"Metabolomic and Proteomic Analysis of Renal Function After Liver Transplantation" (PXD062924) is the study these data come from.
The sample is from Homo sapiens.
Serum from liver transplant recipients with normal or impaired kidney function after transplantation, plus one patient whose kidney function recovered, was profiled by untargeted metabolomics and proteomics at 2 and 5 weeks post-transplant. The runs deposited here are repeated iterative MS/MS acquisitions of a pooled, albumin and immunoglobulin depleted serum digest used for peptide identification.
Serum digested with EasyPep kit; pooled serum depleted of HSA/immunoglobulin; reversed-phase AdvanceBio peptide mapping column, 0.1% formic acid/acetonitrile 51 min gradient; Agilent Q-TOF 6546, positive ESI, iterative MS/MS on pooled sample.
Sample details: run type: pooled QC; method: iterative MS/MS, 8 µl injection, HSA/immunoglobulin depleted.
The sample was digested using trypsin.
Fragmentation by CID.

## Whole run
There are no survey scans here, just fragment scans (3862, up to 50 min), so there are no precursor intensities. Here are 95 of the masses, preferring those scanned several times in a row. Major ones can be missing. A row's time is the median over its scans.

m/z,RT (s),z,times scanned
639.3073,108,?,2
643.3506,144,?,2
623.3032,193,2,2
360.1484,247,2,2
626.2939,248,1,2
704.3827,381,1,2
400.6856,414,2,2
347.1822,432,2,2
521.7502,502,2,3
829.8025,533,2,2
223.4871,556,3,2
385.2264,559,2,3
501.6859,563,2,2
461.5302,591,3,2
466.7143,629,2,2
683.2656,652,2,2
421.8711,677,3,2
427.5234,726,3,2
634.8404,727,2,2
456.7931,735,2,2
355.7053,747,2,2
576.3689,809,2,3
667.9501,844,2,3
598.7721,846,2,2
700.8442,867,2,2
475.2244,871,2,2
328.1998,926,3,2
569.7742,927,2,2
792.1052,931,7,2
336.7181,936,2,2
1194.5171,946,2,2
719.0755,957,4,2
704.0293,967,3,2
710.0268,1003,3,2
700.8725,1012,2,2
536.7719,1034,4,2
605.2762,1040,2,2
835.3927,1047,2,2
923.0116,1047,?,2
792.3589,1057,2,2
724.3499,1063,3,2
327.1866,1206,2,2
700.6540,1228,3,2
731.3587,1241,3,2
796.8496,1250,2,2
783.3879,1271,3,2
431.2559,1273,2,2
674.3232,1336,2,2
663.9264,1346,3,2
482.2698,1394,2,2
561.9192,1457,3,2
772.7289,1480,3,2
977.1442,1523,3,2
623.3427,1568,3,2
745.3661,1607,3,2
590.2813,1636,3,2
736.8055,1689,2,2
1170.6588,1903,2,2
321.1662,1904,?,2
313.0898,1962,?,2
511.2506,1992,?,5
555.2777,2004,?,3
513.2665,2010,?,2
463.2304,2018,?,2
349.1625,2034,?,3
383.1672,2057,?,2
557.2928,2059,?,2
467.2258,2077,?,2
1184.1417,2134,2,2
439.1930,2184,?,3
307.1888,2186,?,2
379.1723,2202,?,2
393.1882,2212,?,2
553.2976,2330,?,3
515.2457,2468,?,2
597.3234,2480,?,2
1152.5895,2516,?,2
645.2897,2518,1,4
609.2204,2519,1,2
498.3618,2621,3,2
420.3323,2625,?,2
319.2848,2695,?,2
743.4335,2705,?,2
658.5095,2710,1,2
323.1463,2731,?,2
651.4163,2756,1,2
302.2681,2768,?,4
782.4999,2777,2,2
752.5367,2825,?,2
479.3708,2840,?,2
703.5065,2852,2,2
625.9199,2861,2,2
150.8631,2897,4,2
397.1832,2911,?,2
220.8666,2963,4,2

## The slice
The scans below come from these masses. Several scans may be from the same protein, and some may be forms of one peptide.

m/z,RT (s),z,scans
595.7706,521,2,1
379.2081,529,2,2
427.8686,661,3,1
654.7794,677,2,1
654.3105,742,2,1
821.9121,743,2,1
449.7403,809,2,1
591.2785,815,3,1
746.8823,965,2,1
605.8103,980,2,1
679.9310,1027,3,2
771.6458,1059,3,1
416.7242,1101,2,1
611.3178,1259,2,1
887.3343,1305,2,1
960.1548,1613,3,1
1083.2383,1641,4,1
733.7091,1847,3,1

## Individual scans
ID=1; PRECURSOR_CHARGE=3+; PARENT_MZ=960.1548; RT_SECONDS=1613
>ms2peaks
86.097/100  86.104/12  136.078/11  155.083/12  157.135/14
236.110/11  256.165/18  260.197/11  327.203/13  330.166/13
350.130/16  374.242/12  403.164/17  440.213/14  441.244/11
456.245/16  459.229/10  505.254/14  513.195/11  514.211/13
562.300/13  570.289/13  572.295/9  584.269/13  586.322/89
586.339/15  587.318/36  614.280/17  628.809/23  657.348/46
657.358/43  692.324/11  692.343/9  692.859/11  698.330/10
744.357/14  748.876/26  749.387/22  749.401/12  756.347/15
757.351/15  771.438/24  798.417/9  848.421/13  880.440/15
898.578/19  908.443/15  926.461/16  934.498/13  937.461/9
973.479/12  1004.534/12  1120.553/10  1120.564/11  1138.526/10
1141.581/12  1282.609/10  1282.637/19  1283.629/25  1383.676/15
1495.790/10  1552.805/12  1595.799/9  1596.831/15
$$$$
Peak labels: no ion series assigned
Plausible peptides: unidentified

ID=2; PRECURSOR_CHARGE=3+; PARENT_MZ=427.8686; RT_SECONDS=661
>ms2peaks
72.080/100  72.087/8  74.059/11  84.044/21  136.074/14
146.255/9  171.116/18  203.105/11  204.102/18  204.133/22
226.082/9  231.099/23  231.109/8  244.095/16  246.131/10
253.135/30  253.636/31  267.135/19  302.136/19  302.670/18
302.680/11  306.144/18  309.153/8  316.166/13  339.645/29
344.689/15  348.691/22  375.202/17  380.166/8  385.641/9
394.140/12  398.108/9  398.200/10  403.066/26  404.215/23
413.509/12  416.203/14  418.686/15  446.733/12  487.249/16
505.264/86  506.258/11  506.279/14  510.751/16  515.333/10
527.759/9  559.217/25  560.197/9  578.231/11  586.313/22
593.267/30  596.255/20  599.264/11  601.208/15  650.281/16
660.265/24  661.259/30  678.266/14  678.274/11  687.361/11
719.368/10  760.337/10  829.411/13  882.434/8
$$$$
Peak labels: 72.08 -> imm V, 505.26 -> y5+, 253.14 -> y5++, 559.22 -> b5-H2O+, 660.27 -> b6-H2O+, 404.22 -> y4+, 586.31 -> y6-H2O+, 204.13 -> y2+, 84.04 -> imm E-H2O, 302.14 -> internal-TAE, 302.67 -> y6++, 306.14 -> internal-GFT, 487.25 -> y5-H2O+, 244.10 -> b2+, 510.75 -> y10-H2O++, 650.28 -> a6+, 446.73 -> y9-NH3++, 74.06 -> y1++, 678.27 -> b6+, 687.36 -> y7-H2O+, 560.20 -> b5-NH3+, 226.08 -> b2-H2O+
Plausible peptides:
1) ENEGFTVTAEGK (95%)

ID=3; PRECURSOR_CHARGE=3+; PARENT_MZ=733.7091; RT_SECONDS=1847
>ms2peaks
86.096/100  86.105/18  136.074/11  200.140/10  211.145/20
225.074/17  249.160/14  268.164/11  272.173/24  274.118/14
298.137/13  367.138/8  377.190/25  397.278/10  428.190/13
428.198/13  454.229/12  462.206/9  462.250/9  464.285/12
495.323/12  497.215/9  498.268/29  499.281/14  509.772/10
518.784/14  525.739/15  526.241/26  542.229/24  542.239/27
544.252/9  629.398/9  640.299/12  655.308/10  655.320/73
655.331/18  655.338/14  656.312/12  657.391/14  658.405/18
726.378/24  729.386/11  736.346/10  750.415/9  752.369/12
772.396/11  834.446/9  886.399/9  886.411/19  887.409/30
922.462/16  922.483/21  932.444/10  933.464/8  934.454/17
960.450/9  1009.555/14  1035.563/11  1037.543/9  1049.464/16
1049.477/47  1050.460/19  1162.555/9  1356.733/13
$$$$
Peak labels: no ion series assigned
Plausible peptides: not identified

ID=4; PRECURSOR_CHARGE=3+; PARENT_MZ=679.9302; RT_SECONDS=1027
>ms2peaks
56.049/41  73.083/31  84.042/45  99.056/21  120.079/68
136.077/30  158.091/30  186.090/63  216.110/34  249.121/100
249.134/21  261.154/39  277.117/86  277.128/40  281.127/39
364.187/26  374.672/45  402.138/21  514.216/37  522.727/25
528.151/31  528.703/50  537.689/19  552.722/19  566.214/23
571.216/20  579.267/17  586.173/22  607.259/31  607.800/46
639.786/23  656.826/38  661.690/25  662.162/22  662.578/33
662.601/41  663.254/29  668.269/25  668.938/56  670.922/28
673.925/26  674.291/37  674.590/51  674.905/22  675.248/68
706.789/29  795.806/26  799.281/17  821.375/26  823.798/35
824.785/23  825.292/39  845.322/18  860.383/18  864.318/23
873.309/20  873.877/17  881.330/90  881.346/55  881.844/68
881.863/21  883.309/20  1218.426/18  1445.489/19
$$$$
Peak labels: 249.12 -> a2+, 277.12 -> b2+, 120.08 -> imm F, 881.84 -> y15++ isotope, 881.35 -> y15++, 281.13 -> y4-NH3++, 261.15 -> y2+, 706.79 -> y12-H2O++, 821.38 -> y6+, 795.81 -> y13++, 673.93 -> parent-H2O+++
Plausible peptides:
1) FEGNC(cam)AEQDGSGWWMNK + a sodium ion in place of a proton (+21.982 Da) (site open) (30%)
2) anything else (70%)

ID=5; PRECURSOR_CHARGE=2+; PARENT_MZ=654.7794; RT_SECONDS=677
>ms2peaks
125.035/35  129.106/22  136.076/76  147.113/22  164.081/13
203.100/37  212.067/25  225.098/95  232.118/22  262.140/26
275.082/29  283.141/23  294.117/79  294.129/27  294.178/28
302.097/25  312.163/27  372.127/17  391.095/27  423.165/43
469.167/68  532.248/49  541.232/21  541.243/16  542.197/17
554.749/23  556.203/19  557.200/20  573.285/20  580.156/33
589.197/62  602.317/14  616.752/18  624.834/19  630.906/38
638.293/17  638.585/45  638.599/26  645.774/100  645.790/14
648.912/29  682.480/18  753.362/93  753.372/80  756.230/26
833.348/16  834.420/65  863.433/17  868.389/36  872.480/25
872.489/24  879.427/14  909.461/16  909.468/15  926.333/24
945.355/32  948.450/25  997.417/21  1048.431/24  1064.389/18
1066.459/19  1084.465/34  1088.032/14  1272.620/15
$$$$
Peak labels: 645.77 -> parent-H2O++, 225.10 -> b2+, 753.36 -> y6+, 294.12 -> b3-H2O+, 469.17 -> internal-HSED, 423.17 -> b4-H2O+, 868.39 -> y7+, 1084.47 -> y9+, 294.18 -> y2+, 391.10 -> internal-DDC(cam), 926.33 -> b8-H2O+, 147.11 -> y1+, 1066.46 -> y9-H2O+, 556.20 -> b5+
Plausible peptides:
1) SHSEDDC(cam)LAFK (99%)

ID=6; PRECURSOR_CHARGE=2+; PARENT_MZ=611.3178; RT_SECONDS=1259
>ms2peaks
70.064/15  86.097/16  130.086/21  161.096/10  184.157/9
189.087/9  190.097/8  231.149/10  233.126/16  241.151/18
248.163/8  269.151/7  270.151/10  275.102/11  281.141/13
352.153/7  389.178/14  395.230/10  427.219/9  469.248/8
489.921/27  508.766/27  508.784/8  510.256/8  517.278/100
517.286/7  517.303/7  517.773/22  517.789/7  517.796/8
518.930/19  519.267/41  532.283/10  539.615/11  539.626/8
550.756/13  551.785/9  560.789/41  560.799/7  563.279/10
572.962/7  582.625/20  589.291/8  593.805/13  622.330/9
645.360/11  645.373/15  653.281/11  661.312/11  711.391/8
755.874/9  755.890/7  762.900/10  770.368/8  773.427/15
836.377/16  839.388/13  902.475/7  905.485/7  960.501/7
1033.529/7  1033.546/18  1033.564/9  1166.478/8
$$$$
Peak labels: 517.28 -> y8++, 560.79 -> y9++, 508.77 -> y8-NH3++, 130.09 -> y1-NH3+, 1033.55 -> y8+, 86.10 -> imm L/I, 773.43 -> y6+, 70.06 -> imm P, 645.37 -> y5+, 395.23 -> y3+, 532.28 -> y4+, 551.79 -> y9-H2O++, 189.09 -> b2+, 248.16 -> y2+
Plausible peptides:
1) TSPYQIHFTK (99%)

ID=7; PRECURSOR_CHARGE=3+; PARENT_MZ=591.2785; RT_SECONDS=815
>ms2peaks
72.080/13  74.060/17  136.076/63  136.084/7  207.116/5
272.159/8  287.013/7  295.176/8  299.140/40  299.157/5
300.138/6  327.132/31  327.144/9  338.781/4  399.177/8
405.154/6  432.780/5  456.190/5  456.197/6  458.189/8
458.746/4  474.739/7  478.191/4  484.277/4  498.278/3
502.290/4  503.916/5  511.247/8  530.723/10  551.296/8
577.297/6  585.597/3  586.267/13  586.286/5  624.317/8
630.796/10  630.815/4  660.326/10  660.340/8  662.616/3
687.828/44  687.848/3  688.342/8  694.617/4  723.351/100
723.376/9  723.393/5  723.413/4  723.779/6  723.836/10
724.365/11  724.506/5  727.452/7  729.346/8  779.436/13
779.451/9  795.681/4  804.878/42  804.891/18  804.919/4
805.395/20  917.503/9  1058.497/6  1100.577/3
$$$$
Peak labels: 723.35 -> y13++, 136.08 -> imm Y, 687.83 -> y12++, 804.88 -> y14++, 299.14 -> a2+, 327.13 -> b2+, 74.06 -> imm T, 779.44 -> y6+, 458.75 -> y7++, 1100.58 -> y9+, 585.60 -> parent-NH3+++
Plausible peptides:
1) YYAGGC(cam)SPHYILNTR (90%)

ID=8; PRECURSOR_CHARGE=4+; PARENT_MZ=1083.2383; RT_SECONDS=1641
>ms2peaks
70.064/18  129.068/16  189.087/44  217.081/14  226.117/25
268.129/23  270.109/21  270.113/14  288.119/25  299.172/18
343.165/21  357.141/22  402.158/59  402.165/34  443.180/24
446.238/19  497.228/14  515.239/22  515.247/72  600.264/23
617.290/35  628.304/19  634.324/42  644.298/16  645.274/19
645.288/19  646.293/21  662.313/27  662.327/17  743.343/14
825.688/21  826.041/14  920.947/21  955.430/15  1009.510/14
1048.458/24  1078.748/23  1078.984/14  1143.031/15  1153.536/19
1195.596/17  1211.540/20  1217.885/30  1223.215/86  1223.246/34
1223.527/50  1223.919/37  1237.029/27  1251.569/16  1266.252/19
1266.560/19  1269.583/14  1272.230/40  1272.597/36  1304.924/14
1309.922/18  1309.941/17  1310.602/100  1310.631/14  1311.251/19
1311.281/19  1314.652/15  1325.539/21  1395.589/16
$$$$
Peak labels: 515.25 -> b5+, 1223.53 -> y32+++, 189.09 -> a2+, 1272.60 -> y33+++, 402.17 -> b4+, 662.31 -> b6+, 1237.03 -> y22++, 288.12 -> b3+, 443.18 -> internal-PDTE, 1078.75 -> parent-H2O++++, 920.95 -> b16-NH3++, 270.11 -> b3-H2O+, 446.24 -> internal-ANLF, 645.29 -> b6-NH3+, 70.06 -> imm P, 299.17 -> internal-ANL, 644.30 -> b6-H2O+, 1395.59 -> y24++, 497.23 -> b5-H2O+, 1078.98 -> parent-NH3++++, 217.08 -> b2+
Plausible peptides:
1) DTANLFPQ(deam)TSLTLHMWPDTEGTFNVEC(cam)LTTDHYTGGMK (25%)
2) DTANLFPQTSLTLHMWPDTEGTFNVEC(cam)LTTDHYTGGMK with an M+1 precursor (20%)
3) anything else (55%)

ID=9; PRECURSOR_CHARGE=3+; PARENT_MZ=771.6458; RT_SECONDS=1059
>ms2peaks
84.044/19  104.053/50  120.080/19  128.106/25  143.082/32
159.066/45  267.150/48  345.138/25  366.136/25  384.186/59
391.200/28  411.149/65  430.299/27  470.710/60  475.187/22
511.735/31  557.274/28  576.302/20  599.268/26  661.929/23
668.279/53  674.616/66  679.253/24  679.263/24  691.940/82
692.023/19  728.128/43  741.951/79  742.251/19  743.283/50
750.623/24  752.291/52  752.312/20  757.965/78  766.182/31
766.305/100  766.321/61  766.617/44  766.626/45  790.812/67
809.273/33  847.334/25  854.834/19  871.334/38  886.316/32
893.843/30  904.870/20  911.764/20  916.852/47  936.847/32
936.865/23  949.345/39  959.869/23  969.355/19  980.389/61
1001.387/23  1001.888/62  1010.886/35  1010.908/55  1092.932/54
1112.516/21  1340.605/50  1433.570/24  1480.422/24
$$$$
Peak labels: 104.05 -> imm M, 267.15 -> a2+, 599.27 -> b10++, 847.33 -> y14++, 1001.39 -> y17-NH3++, 854.83 -> b14++, 120.08 -> imm F, 84.04 -> imm Q-NH3, 742.25 -> y6+
Plausible peptides:
1) FFTSHNGMQFSTWDNDNDK plus a sodium ion in place of a proton (+21.982 Da), site not determined (25%)
2) anything else (75%)

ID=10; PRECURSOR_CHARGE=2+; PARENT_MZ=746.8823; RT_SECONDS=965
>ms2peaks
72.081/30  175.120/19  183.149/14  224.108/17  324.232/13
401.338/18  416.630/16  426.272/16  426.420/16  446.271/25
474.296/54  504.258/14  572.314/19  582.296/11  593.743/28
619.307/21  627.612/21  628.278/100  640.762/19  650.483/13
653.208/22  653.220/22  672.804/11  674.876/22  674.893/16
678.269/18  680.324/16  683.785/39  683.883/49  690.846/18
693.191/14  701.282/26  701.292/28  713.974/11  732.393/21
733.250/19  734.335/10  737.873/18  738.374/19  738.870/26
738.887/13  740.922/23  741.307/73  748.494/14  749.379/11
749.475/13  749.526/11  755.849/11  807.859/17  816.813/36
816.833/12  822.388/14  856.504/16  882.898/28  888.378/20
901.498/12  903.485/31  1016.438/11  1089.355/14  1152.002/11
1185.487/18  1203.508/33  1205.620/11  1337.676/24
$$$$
Peak labels: 474.30 -> y4+, 903.49 -> y9+, 72.08 -> imm V, 738.87 -> parent-NH3++ isotope, 175.12 -> y1+, 738.37 -> parent-NH3++, 737.87 -> parent-H2O++, 183.15 -> a2+, 324.23 -> b3+, 734.34 -> b7+
Plausible peptides:
1) IPIEDGSGEVVLSR, carrying a sodium ion in place of a proton (+21.982 Da) at an undetermined site (25%)
2) anything else (75%)

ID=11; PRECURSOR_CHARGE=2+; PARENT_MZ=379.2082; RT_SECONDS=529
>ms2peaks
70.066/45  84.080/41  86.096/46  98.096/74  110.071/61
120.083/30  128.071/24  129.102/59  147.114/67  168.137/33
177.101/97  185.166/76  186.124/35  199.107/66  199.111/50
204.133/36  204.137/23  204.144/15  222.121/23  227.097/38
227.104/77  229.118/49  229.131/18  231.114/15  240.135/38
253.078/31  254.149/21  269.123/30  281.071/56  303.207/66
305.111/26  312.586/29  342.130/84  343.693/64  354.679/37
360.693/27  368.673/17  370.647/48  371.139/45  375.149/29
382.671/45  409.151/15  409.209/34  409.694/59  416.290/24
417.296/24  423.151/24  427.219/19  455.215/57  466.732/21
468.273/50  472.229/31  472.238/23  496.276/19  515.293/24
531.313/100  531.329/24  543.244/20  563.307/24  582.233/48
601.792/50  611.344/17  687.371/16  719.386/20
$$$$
Peak labels: 531.31 -> y5+, 342.13 -> b3+, 227.10 -> b2+, 147.11 -> y1+, 303.21 -> y3+, 199.11 -> a2+, 129.10 -> y1-H2O+, 455.22 -> b4+, 86.10 -> imm L/I, 70.07 -> a1+, 84.08 -> imm K-NH3, 204.13 -> y2+, 186.12 -> y2-H2O+, 416.29 -> y4+, 427.22 -> a4+
Plausible peptides:
1) (+26)-AEDLVGK (85%)
2) anything else (15%)

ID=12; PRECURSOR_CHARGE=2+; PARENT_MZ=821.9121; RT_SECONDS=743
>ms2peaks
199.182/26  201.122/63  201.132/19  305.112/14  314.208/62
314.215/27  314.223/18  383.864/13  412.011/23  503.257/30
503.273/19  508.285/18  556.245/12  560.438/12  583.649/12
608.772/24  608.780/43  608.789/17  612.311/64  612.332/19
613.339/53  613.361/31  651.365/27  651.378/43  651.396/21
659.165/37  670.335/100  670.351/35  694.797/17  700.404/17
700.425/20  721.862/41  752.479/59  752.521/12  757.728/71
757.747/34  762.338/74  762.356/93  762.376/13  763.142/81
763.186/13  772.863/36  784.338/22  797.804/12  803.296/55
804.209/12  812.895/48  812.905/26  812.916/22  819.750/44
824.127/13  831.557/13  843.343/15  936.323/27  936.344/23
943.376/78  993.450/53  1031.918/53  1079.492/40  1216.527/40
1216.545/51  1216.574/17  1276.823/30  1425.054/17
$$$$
Peak labels: 670.34 -> b13++, 201.12 -> b2+, 314.21 -> b3+, 1216.55 -> y11+, 651.38 -> b6+, 721.86 -> y13++, 1079.49 -> y10+, 503.26 -> y4+, 812.91 -> parent-H2O++, 608.77 -> y11++, 762.38 -> y14-H2O++
Plausible peptides:
1) TVILHSGSDMVQAER (99%)

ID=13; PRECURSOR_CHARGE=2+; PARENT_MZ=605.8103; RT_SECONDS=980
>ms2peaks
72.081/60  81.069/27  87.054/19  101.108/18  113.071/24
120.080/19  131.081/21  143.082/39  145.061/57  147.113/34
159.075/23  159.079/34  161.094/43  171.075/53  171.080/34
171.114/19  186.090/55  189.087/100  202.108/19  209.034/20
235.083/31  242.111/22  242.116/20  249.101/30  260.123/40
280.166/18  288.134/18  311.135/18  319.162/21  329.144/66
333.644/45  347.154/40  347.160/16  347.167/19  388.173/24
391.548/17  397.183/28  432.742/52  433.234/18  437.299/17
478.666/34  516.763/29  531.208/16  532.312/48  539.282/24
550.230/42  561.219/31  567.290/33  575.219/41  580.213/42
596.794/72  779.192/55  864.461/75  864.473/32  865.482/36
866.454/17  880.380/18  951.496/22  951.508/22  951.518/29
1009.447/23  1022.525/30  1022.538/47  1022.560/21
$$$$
Peak labels: 189.09 -> b2+, 864.46 -> y7+, 329.14 -> b4-H2O+, 72.08 -> imm V, 171.08 -> b2-H2O+, 432.74 -> y7++, 1022.54 -> y9+, 161.09 -> a2+, 347.15 -> b4+, 260.12 -> b3+, 147.11 -> y1+, 567.29 -> y4+, 951.50 -> y8+, 319.16 -> a4+, 242.12 -> b3-H2O+, 120.08 -> imm F, 101.11 -> imm K
Plausible peptides:
1) TSASPTVC(cam)FLK (98%)

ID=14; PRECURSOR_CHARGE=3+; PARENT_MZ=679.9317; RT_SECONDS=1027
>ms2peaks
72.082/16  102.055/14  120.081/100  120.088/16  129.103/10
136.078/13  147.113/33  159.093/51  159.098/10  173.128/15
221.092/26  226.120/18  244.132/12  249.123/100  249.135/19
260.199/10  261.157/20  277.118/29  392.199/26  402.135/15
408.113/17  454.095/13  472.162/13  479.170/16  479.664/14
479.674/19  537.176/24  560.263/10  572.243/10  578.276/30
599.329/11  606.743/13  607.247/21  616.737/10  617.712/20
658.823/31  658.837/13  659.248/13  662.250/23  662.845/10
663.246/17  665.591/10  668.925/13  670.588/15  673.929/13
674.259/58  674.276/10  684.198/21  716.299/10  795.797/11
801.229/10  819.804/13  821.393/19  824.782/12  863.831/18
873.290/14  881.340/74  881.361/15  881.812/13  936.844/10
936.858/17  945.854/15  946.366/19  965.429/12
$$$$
Peak labels: 120.08 -> imm F, 249.12 -> a2+, 881.34 -> y15++, 674.26 -> parent-NH3+++, 159.09 -> imm W, 147.11 -> y1+, 578.28 -> y4+, 277.12 -> b2+, 392.20 -> y3+, 261.16 -> y2+, 936.86 -> y16-H2O++, 945.85 -> y16++, 102.06 -> imm E, 673.93 -> parent-H2O+++, 244.13 -> y2-NH3+, 965.43 -> y8+, 129.10 -> y1-H2O+, 560.26 -> y4-H2O+
Plausible peptides:
1) FEGNC(cam)AEQDGSGWWMNK plus a sodium ion in place of a proton (+21.982 Da), site not determined (90%)

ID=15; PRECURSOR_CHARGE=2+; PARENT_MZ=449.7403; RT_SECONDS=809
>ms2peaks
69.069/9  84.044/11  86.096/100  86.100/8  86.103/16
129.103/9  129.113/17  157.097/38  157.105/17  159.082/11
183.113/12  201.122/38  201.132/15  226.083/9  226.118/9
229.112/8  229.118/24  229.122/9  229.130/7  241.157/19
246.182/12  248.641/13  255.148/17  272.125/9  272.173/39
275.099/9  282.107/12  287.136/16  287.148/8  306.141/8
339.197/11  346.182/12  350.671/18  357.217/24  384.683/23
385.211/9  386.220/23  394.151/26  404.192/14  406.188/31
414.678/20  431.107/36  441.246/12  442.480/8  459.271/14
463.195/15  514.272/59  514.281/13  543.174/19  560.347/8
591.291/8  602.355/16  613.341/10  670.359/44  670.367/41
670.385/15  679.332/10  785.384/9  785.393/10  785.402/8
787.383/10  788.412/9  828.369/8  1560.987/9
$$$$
Peak labels: 86.10 -> imm L/I, 514.27 -> y4+, 670.37 -> y6+, 272.17 -> y2+, 201.12 -> a2+, 229.12 -> b2+, 357.22 -> a4+, 386.22 -> y3+, 384.68 -> y7-NH3++, 255.15 -> y2-NH3+, 129.11 -> imm R, 84.04 -> imm Q-NH3, 785.39 -> y7+, 613.34 -> y5+, 272.13 -> internal-DGV, 385.21 -> b4+
Plausible peptides:
1) LDGVQNPR (99%)

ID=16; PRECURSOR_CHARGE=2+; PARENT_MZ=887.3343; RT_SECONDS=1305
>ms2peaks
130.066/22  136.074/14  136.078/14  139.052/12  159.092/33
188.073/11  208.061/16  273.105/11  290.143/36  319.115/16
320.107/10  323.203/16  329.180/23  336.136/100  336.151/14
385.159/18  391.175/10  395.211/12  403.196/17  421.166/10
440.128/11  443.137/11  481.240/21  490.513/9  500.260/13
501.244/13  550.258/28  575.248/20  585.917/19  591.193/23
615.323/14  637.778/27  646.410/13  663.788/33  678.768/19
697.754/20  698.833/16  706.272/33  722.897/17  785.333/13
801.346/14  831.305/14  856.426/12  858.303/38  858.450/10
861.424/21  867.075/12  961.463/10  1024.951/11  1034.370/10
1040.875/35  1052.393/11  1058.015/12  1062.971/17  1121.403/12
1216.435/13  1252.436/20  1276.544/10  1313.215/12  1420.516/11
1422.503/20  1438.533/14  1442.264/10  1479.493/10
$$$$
Peak labels: 336.14 -> y2+, 159.09 -> imm W, 591.19 -> b5-NH3+, 1252.44 -> b12+, 1422.50 -> y12-H2O+, 1438.53 -> b13+, 1420.52 -> b13-H2O+, 1034.37 -> b9-NH3+
Plausible peptides:
1) FEGNC(cam)AEQDGSGWWM (60%)
2) anything else (40%)

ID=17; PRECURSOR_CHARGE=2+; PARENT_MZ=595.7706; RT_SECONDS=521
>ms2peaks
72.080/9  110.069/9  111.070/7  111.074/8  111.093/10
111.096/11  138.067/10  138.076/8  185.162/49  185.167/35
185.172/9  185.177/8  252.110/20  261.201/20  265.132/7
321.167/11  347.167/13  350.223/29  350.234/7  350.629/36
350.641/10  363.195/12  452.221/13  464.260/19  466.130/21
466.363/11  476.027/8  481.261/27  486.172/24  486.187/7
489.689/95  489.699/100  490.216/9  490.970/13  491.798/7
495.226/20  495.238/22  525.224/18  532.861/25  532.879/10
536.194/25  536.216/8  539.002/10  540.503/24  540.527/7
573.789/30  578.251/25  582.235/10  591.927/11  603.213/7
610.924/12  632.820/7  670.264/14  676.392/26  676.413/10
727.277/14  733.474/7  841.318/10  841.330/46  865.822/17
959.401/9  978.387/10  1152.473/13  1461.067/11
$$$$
Peak labels: 489.70 -> y8++, 841.33 -> y7+, 185.17 -> a2+, 350.22 -> b3+, 464.26 -> b4+, 670.26 -> y5+, 727.28 -> y6+, 347.17 -> y3+, 978.39 -> y8+, 72.08 -> imm V, 959.40 -> b8+, 110.07 -> imm H
Plausible peptides:
1) IVHNGYC(cam)DGR (99%)

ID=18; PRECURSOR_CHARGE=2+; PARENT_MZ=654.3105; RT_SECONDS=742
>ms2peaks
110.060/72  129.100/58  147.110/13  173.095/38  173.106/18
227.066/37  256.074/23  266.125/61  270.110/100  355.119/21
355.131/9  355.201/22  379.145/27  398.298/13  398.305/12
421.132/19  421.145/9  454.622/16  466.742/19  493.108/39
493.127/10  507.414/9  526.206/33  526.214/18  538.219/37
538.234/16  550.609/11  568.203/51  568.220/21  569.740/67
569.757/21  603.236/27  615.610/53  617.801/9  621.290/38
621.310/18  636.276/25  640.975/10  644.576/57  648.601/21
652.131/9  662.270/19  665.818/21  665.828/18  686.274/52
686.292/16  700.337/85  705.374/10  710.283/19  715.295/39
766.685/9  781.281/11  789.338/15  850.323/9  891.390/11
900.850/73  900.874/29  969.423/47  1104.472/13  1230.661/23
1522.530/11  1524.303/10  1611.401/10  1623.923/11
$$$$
Peak labels: no ion series assigned
Plausible peptides: not identified

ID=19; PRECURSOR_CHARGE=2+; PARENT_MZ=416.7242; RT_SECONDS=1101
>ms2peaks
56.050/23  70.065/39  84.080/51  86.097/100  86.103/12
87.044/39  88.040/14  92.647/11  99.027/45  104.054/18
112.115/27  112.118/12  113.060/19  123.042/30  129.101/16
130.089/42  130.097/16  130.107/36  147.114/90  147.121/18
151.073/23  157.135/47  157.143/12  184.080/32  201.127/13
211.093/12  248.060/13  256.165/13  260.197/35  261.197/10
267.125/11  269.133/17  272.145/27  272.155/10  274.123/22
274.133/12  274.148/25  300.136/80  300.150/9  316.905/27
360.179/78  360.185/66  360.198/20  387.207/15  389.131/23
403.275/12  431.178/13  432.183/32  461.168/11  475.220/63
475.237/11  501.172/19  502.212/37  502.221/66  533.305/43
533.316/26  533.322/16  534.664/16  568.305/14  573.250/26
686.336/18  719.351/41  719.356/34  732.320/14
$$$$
Peak labels: 86.10 -> imm L/I, 147.11 -> y1+, 300.14 -> b2+, 84.08 -> imm K-NH3, 502.21 -> b4+, 260.20 -> y2+, 272.15 -> a2+, 573.25 -> b5+, 533.32 -> y5+, 274.12 -> internal-MAA, 104.05 -> imm M, 686.34 -> b6+, 129.10 -> y1-H2O+, 387.21 -> internal-MAAL, 256.17 -> internal-AAL, 431.18 -> b3+
Plausible peptides:
1) (+26)-LC(cam)MAALK (85%)
2) anything else (15%)

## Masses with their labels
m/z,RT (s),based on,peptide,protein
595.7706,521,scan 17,IVHNGYC(cam)DGR,RBP4
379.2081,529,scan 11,(+26)-AEDLVGK,C3 (or a close relative)
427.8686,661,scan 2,ENEGFTVTAEGK,C3
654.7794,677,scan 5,SHSEDDC(cam)LAFK,C3
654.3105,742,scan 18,unassigned,-
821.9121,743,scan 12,TVILHSGSDMVQAER,C3
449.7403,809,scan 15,LDGVQNPR,C3
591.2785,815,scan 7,YYAGGC(cam)SPHYILNTR,C8B
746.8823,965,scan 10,IPIEDGSGEVVLSR with a sodium ion in place of a proton (+21.982 Da); the site is not settled (only a guess),"C3, if the peptide is right"
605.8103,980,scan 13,TSASPTVC(cam)FLK,GC
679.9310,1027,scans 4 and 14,FEGNC(cam)AEQDGSGWWMNK with a sodium ion in place of a proton (+21.982 Da) (unlocalised),FGG
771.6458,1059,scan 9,"FFTSHNGMQFSTWDNDNDK and a sodium ion in place of a proton (+21.982 Da), position not fixed by the fragments (only a guess)","FGG, if the peptide is right"
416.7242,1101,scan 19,(+26)-LC(cam)MAALK,GC
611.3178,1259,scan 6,TSPYQIHFTK,C3
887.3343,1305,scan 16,FEGNC(cam)AEQDGSGWWM (uncertain),"FGG, if the peptide is right"
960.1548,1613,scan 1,unassigned,-
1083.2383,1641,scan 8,DTANLFPQ(deam)TSLTLHMWPDTEGTFNVEC(cam)LTTDHYTGGMK (only a guess),"CP, if the peptide is right"
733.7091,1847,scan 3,unassigned,-

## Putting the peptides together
- Scans 2, 5, 6, 11, 12 and 15: 6 peptides of Complement C3 (C3, P01024). These scans cover residues 308-322, 329-343, 350-359, 1326-1337 and 1452-1462 of its 1663 residues. 1 of the peptides could also come from a close relative. Scan 10 may belong here too.
- Scans 13 and 19: 2 peptides of Vitamin D-binding protein (GC, P02774). These scans cover residues 121-127 and 191-201 of its 474 residues.